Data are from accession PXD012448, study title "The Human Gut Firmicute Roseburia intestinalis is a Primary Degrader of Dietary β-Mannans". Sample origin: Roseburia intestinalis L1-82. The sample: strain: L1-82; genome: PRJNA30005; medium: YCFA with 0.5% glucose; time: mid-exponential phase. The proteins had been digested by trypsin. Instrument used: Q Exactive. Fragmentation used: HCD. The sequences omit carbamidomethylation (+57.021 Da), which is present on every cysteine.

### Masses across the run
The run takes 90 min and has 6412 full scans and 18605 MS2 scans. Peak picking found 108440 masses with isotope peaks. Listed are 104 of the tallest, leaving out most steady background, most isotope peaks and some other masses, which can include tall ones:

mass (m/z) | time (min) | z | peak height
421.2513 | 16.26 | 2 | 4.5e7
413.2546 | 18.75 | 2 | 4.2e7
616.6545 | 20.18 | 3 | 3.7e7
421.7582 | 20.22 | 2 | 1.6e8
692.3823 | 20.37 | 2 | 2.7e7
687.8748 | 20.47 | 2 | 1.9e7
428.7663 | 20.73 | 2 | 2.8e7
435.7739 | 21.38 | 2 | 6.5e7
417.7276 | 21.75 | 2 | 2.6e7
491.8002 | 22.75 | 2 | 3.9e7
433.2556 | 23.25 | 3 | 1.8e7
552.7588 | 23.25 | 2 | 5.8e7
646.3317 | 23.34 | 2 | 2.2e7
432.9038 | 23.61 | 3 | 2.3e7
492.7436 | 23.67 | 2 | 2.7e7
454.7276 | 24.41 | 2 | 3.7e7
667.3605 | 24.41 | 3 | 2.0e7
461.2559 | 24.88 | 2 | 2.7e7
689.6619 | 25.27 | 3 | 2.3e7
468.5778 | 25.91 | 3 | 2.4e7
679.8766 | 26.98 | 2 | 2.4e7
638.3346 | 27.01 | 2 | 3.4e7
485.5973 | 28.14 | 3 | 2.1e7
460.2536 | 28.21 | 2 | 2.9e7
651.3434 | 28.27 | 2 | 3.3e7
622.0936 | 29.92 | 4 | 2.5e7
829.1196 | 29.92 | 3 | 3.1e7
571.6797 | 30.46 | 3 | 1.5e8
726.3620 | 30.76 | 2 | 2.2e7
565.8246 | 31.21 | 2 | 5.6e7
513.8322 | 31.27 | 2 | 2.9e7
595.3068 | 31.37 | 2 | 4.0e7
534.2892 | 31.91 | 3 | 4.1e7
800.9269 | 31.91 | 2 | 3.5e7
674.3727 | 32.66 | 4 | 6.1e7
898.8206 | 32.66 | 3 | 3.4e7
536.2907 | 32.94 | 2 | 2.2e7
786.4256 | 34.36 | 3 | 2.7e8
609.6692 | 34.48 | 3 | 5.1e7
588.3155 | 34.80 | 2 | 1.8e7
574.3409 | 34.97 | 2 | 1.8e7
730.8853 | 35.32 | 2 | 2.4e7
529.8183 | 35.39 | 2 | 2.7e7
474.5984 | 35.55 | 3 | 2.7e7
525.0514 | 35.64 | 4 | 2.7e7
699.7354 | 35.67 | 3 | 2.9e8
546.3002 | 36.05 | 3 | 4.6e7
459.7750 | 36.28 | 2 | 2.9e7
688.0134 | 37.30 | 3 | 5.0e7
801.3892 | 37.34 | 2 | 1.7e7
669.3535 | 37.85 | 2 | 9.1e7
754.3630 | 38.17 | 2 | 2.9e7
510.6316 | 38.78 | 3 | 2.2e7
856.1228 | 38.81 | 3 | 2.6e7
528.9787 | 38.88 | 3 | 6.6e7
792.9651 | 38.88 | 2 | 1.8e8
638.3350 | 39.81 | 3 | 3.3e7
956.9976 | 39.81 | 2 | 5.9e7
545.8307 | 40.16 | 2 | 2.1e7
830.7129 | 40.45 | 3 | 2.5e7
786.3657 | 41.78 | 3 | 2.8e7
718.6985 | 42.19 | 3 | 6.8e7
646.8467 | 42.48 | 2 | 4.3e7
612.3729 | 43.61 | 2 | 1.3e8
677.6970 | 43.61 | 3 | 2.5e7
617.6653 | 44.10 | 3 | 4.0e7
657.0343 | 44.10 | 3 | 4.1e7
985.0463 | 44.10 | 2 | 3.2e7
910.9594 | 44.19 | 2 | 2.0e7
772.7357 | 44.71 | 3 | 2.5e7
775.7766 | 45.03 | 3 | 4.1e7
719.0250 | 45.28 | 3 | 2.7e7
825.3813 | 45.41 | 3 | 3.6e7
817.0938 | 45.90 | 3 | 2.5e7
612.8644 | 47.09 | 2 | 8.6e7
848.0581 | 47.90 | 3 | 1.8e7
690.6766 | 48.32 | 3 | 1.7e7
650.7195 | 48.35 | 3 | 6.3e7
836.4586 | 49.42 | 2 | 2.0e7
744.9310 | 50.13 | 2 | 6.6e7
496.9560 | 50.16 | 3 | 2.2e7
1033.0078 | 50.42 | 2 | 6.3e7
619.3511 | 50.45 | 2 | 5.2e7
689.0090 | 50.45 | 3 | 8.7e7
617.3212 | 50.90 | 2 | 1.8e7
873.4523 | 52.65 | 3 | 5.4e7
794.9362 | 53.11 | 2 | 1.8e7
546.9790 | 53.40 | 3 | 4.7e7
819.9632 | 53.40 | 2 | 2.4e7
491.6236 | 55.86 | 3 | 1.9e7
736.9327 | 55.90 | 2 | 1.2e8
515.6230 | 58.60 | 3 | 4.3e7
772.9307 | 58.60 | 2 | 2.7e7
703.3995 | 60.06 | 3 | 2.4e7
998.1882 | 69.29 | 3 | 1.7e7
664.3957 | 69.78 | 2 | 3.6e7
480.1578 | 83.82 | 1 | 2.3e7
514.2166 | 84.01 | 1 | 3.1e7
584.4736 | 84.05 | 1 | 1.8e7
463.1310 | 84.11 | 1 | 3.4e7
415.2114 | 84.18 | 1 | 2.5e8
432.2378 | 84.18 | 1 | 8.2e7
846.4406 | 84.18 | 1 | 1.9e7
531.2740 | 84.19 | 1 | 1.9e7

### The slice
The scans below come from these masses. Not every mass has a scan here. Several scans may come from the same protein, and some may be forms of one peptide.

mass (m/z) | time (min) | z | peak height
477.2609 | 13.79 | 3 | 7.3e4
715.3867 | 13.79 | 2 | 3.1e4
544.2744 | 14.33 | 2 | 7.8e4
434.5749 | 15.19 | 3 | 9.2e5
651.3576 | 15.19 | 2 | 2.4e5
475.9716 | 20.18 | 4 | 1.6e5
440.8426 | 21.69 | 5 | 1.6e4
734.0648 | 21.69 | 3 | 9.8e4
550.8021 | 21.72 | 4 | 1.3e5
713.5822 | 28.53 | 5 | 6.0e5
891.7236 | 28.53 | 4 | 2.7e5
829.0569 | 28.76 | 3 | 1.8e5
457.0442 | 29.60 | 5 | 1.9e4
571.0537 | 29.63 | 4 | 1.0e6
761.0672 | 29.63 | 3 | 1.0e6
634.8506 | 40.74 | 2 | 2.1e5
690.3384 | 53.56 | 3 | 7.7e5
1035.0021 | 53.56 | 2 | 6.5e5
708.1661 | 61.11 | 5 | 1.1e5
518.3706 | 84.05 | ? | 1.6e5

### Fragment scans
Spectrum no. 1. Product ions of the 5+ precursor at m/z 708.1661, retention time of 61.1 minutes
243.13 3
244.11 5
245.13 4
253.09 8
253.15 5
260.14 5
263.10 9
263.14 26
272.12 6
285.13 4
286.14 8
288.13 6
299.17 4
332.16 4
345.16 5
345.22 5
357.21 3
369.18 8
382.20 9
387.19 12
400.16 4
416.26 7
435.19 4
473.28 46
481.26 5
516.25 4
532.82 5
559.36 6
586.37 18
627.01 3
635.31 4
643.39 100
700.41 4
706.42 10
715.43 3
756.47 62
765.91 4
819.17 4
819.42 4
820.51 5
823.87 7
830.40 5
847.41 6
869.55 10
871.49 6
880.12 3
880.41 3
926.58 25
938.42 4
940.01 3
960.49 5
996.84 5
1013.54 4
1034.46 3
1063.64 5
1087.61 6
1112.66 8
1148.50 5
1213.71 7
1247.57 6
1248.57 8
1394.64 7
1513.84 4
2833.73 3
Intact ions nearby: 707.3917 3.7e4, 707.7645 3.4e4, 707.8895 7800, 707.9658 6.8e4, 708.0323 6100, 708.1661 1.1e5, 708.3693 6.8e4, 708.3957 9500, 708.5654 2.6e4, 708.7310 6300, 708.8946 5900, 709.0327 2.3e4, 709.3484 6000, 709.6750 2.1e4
Fragment matches: none
Proposed sequence: no reliable match

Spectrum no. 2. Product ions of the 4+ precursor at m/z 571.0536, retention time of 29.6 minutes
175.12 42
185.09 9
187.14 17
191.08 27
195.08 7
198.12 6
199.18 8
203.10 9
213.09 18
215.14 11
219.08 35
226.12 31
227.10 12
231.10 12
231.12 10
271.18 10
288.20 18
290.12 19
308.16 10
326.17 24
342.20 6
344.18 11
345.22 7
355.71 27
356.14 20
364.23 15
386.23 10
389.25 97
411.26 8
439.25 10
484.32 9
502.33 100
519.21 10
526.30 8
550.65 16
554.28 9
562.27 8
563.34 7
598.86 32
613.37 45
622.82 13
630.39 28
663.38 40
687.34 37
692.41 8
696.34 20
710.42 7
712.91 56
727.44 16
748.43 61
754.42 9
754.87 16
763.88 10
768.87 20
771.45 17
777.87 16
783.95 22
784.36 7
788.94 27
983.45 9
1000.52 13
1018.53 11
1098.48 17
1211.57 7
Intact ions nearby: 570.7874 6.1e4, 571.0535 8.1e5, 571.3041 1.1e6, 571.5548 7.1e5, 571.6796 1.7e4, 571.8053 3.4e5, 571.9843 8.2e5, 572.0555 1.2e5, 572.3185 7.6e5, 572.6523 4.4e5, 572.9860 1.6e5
Fragment matches:
175.12  y1 +R
288.20  y2 +I
389.25  y3 +T
502.33  y4 +L
630.39  y5 +Q
727.44  y6 +P
364.23  y6^2+
231.10  b2 +ET
344.18  b3 +L
696.34  b12^2+
777.87  b13^2+ +Y
271.18  y2-NH3
484.32  y4-H2O
613.37  y5-NH3
710.42  y6-NH3
355.71  y6-NH3^2+
213.09  b2-H2O
326.17  b3-H2O
439.25  b4-H2O
554.28  b5-H2O
1018.53  b9-H2O
622.82  b11-H2O^2+
687.34  b12-H2O^2+
768.87  b13-H2O^2+
203.10  a2
187.14  int TL-CO
198.12  int PQ-CO
215.14  int TL
226.12  int PQ
227.10  int PE
342.20  int LLD
356.14  int PEE
519.21  int PEEY
Proposed sequence: ETLLDAQKHPEEYPQLTIR
P(correct): 0.99
From: Formate acetyltransferase (pflB, C7G8N9)

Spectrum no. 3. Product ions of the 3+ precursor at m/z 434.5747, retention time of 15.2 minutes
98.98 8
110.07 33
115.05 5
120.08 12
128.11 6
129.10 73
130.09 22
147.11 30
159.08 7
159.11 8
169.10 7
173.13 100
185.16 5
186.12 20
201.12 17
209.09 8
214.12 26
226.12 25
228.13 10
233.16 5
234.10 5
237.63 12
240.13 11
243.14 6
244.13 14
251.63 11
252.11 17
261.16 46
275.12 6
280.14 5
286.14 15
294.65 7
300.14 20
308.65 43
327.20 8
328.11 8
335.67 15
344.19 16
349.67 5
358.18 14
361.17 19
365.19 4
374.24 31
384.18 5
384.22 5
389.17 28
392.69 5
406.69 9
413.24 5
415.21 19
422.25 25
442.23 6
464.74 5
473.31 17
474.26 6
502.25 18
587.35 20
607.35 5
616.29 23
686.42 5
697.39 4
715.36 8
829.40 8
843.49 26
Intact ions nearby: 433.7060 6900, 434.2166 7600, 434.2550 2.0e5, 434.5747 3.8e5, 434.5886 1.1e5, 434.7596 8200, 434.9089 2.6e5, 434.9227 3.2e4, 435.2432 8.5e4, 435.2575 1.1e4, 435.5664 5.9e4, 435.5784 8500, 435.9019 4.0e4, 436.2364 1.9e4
Fragment matches:
147.11  y1 +K
261.16  y2 +N
374.24  y3 +L
473.31  y4 +V
587.35  y5 +N
686.42  y6 +V
115.05  b2 +GG
252.11  b3 +H
389.17  b4 +H
502.25  b5 +L
251.63  b5^2+
616.29  b6 +N
308.65  b6^2+
715.36  b7 +V
358.18  b7^2+
829.40  b8 +N
415.21  b8^2+
464.74  b9^2+ +V
129.10  y1-H2O
130.09  y1-NH3
243.14  y2-H2O
244.13  y2-NH3
234.10  b3-H2O
300.14  b6-NH3^2+
349.67  b7-NH3^2+
406.69  b8-NH3^2+
361.17  a4
474.26  a5
186.12  int NV-CO
214.12  int NV
228.13  int LN
275.12  int HH
327.20  int LNV
365.19  int HLN
110.07  imm(H)
Proposed sequence: GGHHLNVNVLNK
P(correct): 0.99
From: Formate acetyltransferase (pflB, C7G8N9)

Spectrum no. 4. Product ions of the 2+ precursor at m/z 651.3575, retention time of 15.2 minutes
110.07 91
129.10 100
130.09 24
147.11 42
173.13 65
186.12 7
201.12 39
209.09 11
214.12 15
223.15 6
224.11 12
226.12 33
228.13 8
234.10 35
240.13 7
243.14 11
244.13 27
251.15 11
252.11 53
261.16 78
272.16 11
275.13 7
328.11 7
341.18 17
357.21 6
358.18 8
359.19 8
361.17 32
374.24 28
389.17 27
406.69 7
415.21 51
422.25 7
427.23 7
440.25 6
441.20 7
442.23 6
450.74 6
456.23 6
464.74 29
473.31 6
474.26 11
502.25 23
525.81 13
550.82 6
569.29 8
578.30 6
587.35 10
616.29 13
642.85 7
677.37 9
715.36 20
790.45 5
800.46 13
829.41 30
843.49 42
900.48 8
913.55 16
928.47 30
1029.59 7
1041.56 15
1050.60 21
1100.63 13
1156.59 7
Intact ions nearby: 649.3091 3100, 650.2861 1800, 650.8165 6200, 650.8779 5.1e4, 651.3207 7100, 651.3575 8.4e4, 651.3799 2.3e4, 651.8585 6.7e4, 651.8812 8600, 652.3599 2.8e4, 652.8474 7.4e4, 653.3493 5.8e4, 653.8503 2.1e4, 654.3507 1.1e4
The same neutral mass as scan 3, in a different charge state and at about the same time. Shared peaks include scan 3's b8, b8^2+, b9^2+, y1, y2, y3, y4 and y5.
Fragment matches:
147.11  y1 +K
261.16  y2 +N
374.24  y3 +L
473.31  y4 +V
587.35  y5 +N
800.46  y7 +NV
913.55  y8 +L
1050.60  y9 +H
525.81  y9^2+
252.11  b3 +GGH
389.17  b4 +H
502.25  b5 +L
616.29  b6 +N
715.36  b7 +V
358.18  b7^2+
829.41  b8 +N
415.21  b8^2+
928.47  b9 +V
464.74  b9^2+
1041.56  b10 +L
578.30  b11^2+ +N
129.10  y1-H2O
130.09  y1-NH3
243.14  y2-H2O
244.13  y2-NH3
357.21  y3-NH3
234.10  b3-H2O
406.69  b8-NH3^2+
456.23  b9-NH3^2+
569.29  b11-H2O^2+
224.11  a3
361.17  a4
474.26  a5
900.48  a9
186.12  int NV-CO
214.12  int NV
223.15  int HL-CO
228.13  int LN
251.15  int HL
275.13  int HH
427.23  int NVNV
110.07  imm(H)
Proposed sequence: GGHHLNVNVLNK
P(correct): 0.99
From: Formate acetyltransferase (pflB, C7G8N9)

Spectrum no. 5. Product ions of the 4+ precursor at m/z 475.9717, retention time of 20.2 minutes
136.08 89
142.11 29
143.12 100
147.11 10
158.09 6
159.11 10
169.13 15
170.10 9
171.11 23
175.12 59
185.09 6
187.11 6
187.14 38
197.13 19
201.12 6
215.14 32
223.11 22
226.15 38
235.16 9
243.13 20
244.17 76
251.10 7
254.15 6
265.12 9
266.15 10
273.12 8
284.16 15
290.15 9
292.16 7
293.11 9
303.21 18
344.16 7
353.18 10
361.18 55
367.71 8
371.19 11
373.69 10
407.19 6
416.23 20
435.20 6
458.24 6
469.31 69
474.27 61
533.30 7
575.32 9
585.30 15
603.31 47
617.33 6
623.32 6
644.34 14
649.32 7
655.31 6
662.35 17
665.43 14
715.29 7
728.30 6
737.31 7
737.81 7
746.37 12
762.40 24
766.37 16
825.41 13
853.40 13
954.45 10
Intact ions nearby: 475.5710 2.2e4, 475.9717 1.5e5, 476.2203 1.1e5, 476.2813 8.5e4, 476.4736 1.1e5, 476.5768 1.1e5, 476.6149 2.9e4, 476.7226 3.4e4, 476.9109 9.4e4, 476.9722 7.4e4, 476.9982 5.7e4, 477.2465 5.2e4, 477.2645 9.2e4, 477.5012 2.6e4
Fragment matches: none
Proposed sequence: unassigned
Some peaks fit a peptide that may have been co-isolated: KYPSVSYEIADR (3+, m/z 476.58): y1 175.12, y2 290.15, b2 292.16, y3 361.18, y4 474.27, b5 575.32, y5 603.31, b6 662.35, y6 766.37, b7 825.41, y7 853.40, b8 954.45

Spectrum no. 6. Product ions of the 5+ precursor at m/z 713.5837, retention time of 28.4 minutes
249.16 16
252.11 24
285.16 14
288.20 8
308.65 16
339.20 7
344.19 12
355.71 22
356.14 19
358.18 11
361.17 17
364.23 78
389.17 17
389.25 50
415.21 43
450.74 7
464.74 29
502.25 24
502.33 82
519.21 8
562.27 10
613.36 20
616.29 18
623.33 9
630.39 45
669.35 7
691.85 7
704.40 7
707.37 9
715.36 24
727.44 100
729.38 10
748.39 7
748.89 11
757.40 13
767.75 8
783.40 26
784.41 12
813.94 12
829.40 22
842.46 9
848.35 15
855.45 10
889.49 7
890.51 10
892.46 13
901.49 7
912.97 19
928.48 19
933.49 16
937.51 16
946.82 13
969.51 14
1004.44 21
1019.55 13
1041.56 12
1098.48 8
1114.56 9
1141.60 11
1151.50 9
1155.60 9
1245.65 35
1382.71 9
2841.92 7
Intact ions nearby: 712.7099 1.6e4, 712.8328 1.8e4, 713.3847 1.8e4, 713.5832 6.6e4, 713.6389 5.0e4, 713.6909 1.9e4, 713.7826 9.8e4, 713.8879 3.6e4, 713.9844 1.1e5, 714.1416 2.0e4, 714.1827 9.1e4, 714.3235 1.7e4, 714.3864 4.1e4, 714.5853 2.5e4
Compared with scan 2, the neutral mass is about 1282.70 Da heavier. Shared peaks include scan 2's y2, y3, y4, y5, y6 and y6^2+.
Fragment matches:
288.20  y2 +IR
389.25  y3 +T
502.33  y4 +L
630.39  y5 +Q
727.44  y6 +P
364.23  y6^2+
890.51  y7 +Y
1019.55  y8 +E
1245.65  y10 +PE
623.33  y10^2+
1382.71  y11 +H
691.85  y11^2+
855.45  y14^2+ +AQK
912.97  y15^2+ +D
969.51  y16^2+ +L
252.11  b3 +GGH
389.17  b4 +H
502.25  b5 +L
616.29  b6 +N
308.65  b6^2+
715.36  b7 +V
358.18  b7^2+
829.40  b8 +N
415.21  b8^2+
928.48  b9 +V
464.74  b9^2+
1041.56  b10 +L
1155.60  b11 +N
757.40  b14^2+ +KET
813.94  b15^2+ +L
613.36  y5-NH3
355.71  y6-NH3^2+
748.39  b14-H2O^2+
748.89  b14-NH3^2+
361.17  a4
339.20  int PQL
356.14  int PEE
519.21  int PEEY
Proposed sequence: GGHHLNVNVLNKETLLDAQKHPEEYPQLTIR
P(correct): 0.99
From: Formate acetyltransferase (pflB, C7G8N9)

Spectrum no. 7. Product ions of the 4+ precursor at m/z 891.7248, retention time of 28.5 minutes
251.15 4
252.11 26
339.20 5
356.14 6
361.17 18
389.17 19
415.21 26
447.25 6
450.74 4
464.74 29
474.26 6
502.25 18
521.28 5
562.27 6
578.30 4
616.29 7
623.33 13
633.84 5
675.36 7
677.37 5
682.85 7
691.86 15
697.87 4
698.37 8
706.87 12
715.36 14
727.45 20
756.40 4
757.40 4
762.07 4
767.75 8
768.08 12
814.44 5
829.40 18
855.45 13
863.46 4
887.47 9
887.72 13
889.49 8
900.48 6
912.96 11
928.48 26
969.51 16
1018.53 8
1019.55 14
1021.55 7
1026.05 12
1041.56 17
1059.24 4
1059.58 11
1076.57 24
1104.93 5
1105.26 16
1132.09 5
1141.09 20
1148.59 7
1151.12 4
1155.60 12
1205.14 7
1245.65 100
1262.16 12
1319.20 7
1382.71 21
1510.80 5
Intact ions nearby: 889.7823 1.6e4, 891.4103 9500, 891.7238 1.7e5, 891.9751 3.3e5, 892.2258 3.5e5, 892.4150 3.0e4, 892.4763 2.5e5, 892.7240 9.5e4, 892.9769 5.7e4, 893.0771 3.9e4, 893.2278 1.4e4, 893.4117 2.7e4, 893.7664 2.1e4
The same neutral mass as scan 6, at another charge and at about the same time. Recurring here: scan 6's y8, y10, y10^2+, y11, y11^2+, y14^2+, y15^2+ and y16^2+.
Fragment matches:
727.45  y6
1019.55  y8 +EY
1148.59  y9 +E
1245.65  y10 +P
623.33  y10^2+
1382.71  y11 +H
691.86  y11^2+
1510.80  y12 +K
855.45  y14^2+ +AQ
912.96  y15^2+ +D
969.51  y16^2+ +L
1026.05  y17^2+ +L
1076.57  y18^2+ +T
1141.09  y19^2+ +E
1205.14  y20^2+ +K
1262.16  y21^2+ +N
1021.55  y26^3+
1059.24  y27^3+ +L
1104.93  y28^3+ +H
252.11  b3 +GGH
389.17  b4 +H
502.25  b5 +L
616.29  b6 +N
715.36  b7 +V
829.40  b8 +N
415.21  b8^2+
928.48  b9 +V
464.74  b9^2+
1041.56  b10 +L
521.28  b10^2+
1155.60  b11 +N
578.30  b11^2+
706.87  b13^2+ +KE
757.40  b14^2+ +T
682.85  y11-H2O^2+
1132.09  y19-H2O^2+
633.84  b12-NH3^2+
697.87  b13-H2O^2+
698.37  b13-NH3^2+
1018.53  b19-H2O^2+
1151.12  b21-H2O^2+
361.17  a4
474.26  a5
900.48  a9
887.47  p-NH3^4+
251.15  int HL
339.20  int PQL
356.14  int PEE
887.72  p-NH3^4+ 13C
1059.58  y27^3+ 13C
1105.26  y28^3+ 13C
Proposed sequence: GGHHLNVNVLNKETLLDAQKHPEEYPQLTIR
P(correct): 0.99
From: Formate acetyltransferase (pflB, C7G8N9)

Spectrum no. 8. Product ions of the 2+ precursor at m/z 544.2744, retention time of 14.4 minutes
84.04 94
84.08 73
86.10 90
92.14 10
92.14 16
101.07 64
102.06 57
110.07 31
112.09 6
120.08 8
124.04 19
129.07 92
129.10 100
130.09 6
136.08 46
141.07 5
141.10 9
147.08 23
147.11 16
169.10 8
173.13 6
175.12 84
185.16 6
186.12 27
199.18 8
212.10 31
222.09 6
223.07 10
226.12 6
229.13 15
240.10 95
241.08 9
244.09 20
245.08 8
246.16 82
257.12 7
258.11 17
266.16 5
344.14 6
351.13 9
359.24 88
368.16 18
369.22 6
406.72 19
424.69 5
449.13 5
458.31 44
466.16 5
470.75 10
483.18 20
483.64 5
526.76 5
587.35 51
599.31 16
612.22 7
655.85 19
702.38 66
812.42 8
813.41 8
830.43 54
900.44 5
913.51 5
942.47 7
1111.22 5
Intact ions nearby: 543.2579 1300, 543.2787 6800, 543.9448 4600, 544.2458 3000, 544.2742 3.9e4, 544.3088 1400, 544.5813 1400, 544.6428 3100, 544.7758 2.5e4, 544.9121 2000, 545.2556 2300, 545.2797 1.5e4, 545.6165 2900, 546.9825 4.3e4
Fragment matches:
175.12  y1 +R
246.16  y2 +A
359.24  y3 +I
458.31  y4 +V
587.35  y5 +E
702.38  y6 +D
830.43  y7 +Q
258.11  b2 +EQ
229.13  y2-NH3
812.42  y7-H2O
813.41  y7-NH3
406.72  y7-H2O^2+
470.75  y8-H2O^2+
240.10  b2-H2O
241.08  b2-NH3
368.16  b3-H2O
483.18  b4-H2O
612.22  b5-H2O
102.06  a1
244.09  int QD
245.08  int DE
257.12  int QQ
344.14  int DEV
84.04  imm(E-H2O)
86.10  imm(L/I)
101.07  imm(Q)
112.09  imm(R-NH3)
Proposed sequence: EQQDEVIAR
P(correct): 0.99
From: Formate acetyltransferase (pflB, C7G8N9)

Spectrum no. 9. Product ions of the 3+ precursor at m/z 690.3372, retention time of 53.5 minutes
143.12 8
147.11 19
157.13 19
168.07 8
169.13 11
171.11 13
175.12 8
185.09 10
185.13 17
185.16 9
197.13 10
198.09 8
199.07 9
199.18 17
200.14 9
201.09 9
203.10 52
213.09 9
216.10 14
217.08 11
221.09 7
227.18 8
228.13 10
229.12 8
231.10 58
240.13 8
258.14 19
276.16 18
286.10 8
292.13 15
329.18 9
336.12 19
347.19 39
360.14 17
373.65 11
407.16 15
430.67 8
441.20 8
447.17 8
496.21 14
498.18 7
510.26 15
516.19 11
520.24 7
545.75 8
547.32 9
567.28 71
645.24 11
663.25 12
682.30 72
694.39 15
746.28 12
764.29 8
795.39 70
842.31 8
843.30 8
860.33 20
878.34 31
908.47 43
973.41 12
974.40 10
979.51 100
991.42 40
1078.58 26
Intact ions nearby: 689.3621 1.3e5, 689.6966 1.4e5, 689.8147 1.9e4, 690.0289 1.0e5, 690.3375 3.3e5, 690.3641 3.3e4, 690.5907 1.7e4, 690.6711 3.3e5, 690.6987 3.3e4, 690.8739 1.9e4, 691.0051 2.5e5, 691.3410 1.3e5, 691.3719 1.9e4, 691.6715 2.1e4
Fragment matches:
147.11  y1 +K
276.16  y2 +E
347.19  y3 +A
510.26  y4 +Y
567.28  y5 +G
682.30  y6 +D
795.39  y7 +L
908.47  y8 +L
979.51  y9 +A
1078.58  y10 +V
231.10  b2 +TE
360.14  b3 +E
447.17  b4 +S
663.25  b6 +SE
764.29  b7 +T
878.34  b8 +N
991.42  b9 +L
258.14  y2-H2O
329.18  y3-H2O
213.09  b2-H2O
516.19  b5-H2O
645.24  b6-H2O
746.28  b7-H2O
860.33  b8-H2O
973.41  b9-H2O
203.10  a2
143.12  int VA-CO
157.13  int AL-CO
171.11  int VA
185.13  int AL
198.09  int TN-H2O
199.07  int ES-H2O
199.18  int LL-CO
200.14  int NL-CO
201.09  int AE
216.10  int TN
217.08  int ES
221.09  int GY
227.18  int LL
228.13  int NL
229.12  int LD
292.13  int GYA
336.12  int DGY
407.16  int DGYA
Proposed sequence: TEESSETNLVALLDGYAEK
P(correct): 0.99
From: Formate acetyltransferase (pflB, C7G8N9)

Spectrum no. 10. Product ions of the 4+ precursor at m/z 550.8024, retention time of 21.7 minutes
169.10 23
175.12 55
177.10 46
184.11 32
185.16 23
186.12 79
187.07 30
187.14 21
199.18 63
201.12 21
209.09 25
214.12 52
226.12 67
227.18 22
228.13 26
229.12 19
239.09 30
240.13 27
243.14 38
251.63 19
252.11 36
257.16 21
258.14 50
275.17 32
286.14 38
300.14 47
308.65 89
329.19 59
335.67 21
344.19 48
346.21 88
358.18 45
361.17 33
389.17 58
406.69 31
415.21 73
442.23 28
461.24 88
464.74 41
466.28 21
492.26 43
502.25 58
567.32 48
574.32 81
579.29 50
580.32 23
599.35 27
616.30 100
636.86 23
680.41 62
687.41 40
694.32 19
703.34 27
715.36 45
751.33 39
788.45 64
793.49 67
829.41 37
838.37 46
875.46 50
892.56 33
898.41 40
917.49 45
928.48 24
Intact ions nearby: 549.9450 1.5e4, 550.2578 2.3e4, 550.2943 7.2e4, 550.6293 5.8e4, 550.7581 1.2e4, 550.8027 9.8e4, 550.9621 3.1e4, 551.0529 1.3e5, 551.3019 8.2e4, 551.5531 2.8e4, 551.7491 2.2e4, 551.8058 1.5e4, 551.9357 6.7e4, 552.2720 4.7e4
Compared with scan 3, this peptide measures about 898.48 Da heavier. Recurring here: scan 3's b5^2+, b6, b6^2+, b7, b7^2+, b8, b8^2+ and b9^2+.
Fragment matches:
275.17  y2 +QK
346.21  y3 +A
461.24  y4 +D
574.32  y5 +L
687.41  y6 +L
788.45  y7 +T
917.49  y8 +E
580.32  y10^2+ +NK
636.86  y11^2+ +L
252.11  b3 +GGH
389.17  b4 +H
502.25  b5 +L
251.63  b5^2+
616.30  b6 +N
308.65  b6^2+
715.36  b7 +V
358.18  b7^2+
829.41  b8 +N
415.21  b8^2+
928.48  b9 +V
464.74  b9^2+
257.16  y2-H2O
258.14  y2-NH3
300.14  b6-NH3^2+
406.69  b8-NH3^2+
361.17  a4
186.12  int NV-CO
187.07  int DA
199.18  int LL-CO
201.12  int LD-CO
214.12  int NV
227.18  int LL
228.13  int LN
229.12  int LD
243.14  int NK
Proposed sequence: GGHHLNVNVLNKETLLDAQK
P(correct): 0.99
From: Formate acetyltransferase (pflB, C7G8N9)

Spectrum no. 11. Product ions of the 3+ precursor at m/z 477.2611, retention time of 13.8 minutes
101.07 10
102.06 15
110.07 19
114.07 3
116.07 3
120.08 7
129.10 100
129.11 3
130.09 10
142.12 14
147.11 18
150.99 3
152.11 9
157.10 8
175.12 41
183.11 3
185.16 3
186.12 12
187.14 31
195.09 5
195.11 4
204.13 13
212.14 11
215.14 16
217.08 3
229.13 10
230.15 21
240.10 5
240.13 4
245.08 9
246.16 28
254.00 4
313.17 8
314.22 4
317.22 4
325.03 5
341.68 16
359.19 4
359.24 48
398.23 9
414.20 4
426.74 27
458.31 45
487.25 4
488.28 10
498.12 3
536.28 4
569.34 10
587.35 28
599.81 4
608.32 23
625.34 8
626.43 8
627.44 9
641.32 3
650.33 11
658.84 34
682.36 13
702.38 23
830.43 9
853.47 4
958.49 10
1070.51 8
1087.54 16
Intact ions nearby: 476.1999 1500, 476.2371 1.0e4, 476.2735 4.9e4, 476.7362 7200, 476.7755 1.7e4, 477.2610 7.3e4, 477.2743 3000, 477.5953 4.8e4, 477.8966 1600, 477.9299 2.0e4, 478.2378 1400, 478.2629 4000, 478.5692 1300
Compared with scan 8, the neutral mass is about 342.23 Da heavier. Shared peaks include scan 8's y1, y2, y3, y4, y5, y6 and y7.
Fragment matches:
175.12  y1 +R
246.16  y2 +A
359.24  y3 +I
458.31  y4 +V
587.35  y5 +E
702.38  y6 +D
830.43  y7 +Q
958.49  y8 +Q
1087.54  y9 +E
608.32  y10^2+ +K
658.84  y11^2+ +T
215.14  b2 +LT
229.13  y2-NH3
569.34  y5-H2O
1070.51  y9-NH3
599.81  y10-NH3^2+
650.33  y11-NH3^2+
187.14  a2
212.14  int TK-H2O
217.08  int DE-CO
230.15  int TK
245.08  int DE
359.19  int TKE
487.25  int TKEQ
101.07  imm(Q)
102.06  imm(E)
Proposed sequence: LTKEQQDEVIAR
P(correct): 0.99
From: Formate acetyltransferase (pflB, C7G8N9)
Probable co-eluting peptide: VGLGHGNLGK (2+, m/z 476.27): y1 147.11, b2 157.10, y2 204.13, y3 317.22, y5 488.28, y6 625.34, y7 682.36

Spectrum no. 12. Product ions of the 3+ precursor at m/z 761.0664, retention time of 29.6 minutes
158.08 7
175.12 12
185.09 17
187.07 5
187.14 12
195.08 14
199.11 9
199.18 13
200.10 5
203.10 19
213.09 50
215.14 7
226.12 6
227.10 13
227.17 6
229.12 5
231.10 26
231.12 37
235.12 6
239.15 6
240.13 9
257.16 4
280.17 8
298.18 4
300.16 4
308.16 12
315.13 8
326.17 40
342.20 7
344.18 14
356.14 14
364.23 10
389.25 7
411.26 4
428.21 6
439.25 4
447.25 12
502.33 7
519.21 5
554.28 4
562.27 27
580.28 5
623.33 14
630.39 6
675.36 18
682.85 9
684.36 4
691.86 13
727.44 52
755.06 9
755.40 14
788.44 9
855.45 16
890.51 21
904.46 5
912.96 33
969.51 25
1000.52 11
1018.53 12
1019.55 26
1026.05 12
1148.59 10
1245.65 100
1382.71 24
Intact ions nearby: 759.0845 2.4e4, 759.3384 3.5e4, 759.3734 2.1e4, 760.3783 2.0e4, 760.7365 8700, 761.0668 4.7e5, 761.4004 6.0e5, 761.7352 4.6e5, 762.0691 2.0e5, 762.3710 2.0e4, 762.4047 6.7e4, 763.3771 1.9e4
The same neutral mass as scan 2, at another charge and at about the same time. Shared peaks include that scan's b2, b3, y1, y3, y4, y5, y6 and y6^2+.
Fragment matches:
175.12  y1 +R
389.25  y3 +TI
502.33  y4 +L
630.39  y5 +Q
727.44  y6 +P
364.23  y6^2+
890.51  y7 +Y
1019.55  y8 +E
1148.59  y9 +E
1245.65  y10 +P
623.33  y10^2+
1382.71  y11 +H
691.86  y11^2+
855.45  y14^2+ +AQK
912.96  y15^2+ +D
969.51  y16^2+ +L
1026.05  y17^2+ +L
684.36  y17^3+
231.10  b2 +ET
344.18  b3 +L
682.85  y11-H2O^2+
904.46  y15-NH3^2+
213.09  b2-H2O
326.17  b3-H2O
439.25  b4-H2O
554.28  b5-H2O
1018.53  b9-H2O
203.10  a2
755.06  p-H2O^3+
755.40  p-NH3^3+
187.07  int DA
187.14  int TL-CO
199.11  int PE-CO
199.18  int LL-CO
200.10  int AQ
215.14  int TL
226.12  int PQ
227.10  int PE
227.17  int LL
229.12  int LD
235.12  int HP
257.16  int QK
300.16  int LDA
315.13  int DAQ
342.20  int LLD
356.14  int PEE
428.21  int LDAQ
519.21  int PEEY
Proposed sequence: ETLLDAQKHPEEYPQLTIR
P(correct): 0.99
From: Formate acetyltransferase (pflB, C7G8N9)

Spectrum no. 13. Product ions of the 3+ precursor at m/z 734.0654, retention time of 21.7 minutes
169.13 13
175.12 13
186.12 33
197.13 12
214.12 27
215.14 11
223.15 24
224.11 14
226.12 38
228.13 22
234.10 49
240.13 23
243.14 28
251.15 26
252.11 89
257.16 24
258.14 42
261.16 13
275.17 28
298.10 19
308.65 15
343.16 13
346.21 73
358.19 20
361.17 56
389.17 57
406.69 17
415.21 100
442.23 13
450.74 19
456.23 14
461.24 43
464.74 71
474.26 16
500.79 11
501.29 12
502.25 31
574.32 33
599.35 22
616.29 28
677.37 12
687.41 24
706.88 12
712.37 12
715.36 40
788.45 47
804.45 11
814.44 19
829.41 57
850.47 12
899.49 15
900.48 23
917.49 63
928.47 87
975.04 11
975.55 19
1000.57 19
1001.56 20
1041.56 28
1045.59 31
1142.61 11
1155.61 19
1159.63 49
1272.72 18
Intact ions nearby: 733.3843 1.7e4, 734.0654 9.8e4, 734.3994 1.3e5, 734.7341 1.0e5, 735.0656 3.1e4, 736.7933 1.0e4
The same neutral mass as scan 10, at another charge and at about the same time. Recurring here: scan 10's b9^2+, y2, y3, y4, y5, y6, y7 and y8.
Fragment matches:
275.17  y2 +QK
346.21  y3 +A
461.24  y4 +D
574.32  y5 +L
687.41  y6 +L
788.45  y7 +T
917.49  y8 +E
1045.59  y9 +K
1159.63  y10 +N
1272.72  y11 +L
975.04  y17^2+
252.11  b3 +GGH
389.17  b4 +H
502.25  b5 +L
616.29  b6 +N
308.65  b6^2+
715.36  b7 +V
358.19  b7^2+
829.41  b8 +N
415.21  b8^2+
928.47  b9 +V
464.74  b9^2+
1041.56  b10 +L
1155.61  b11 +N
706.88  b13^2+ +KE
257.16  y2-H2O
258.14  y2-NH3
899.49  y8-H2O
1142.61  y10-NH3
234.10  b3-H2O
406.69  b8-NH3^2+
456.23  b9-NH3^2+
224.11  a3
361.17  a4
474.26  a5
900.48  a9
186.12  int NV-CO
197.13  int TL-H2O
214.12  int NV
215.14  int TL
223.15  int HL-CO
228.13  int LN
243.14  int NK
251.15  int HL
975.55  y17^2+ 13C
Proposed sequence: GGHHLNVNVLNKETLLDAQK
P(correct): 0.99
From: Formate acetyltransferase (pflB, C7G8N9)

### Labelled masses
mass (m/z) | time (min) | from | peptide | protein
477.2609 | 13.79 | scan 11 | LTKEQQDEVIAR | pflB
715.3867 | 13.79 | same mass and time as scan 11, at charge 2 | LTKEQQDEVIAR | pflB
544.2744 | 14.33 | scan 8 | EQQDEVIAR | pflB
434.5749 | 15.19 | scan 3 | GGHHLNVNVLNK | pflB
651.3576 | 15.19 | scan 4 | GGHHLNVNVLNK | pflB
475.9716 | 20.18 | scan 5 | unknown | -
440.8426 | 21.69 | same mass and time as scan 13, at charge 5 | GGHHLNVNVLNKETLLDAQK | pflB
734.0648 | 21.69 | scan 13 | GGHHLNVNVLNKETLLDAQK | pflB
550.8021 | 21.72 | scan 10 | GGHHLNVNVLNKETLLDAQK | pflB
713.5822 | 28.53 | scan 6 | GGHHLNVNVLNKETLLDAQKHPEEYPQLTIR | pflB
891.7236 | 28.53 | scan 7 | GGHHLNVNVLNKETLLDAQKHPEEYPQLTIR | pflB
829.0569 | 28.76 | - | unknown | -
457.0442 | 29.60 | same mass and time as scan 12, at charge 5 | ETLLDAQKHPEEYPQLTIR | pflB
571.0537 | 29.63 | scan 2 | ETLLDAQKHPEEYPQLTIR | pflB
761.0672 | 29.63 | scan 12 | ETLLDAQKHPEEYPQLTIR | pflB
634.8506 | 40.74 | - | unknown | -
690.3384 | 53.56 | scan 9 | TEESSETNLVALLDGYAEK | pflB
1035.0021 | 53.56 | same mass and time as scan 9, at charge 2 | TEESSETNLVALLDGYAEK | pflB
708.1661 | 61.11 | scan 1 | unknown | -
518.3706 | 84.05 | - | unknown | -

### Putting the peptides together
- Scans 2, 3, 4, 6, 7, 8, 9, 10, 11, 12 and 13: 7 peptides of Formate acetyltransferase (pflB, C7G8N9). These scans cover residues 686-735 and 746-757 of its 763 residues.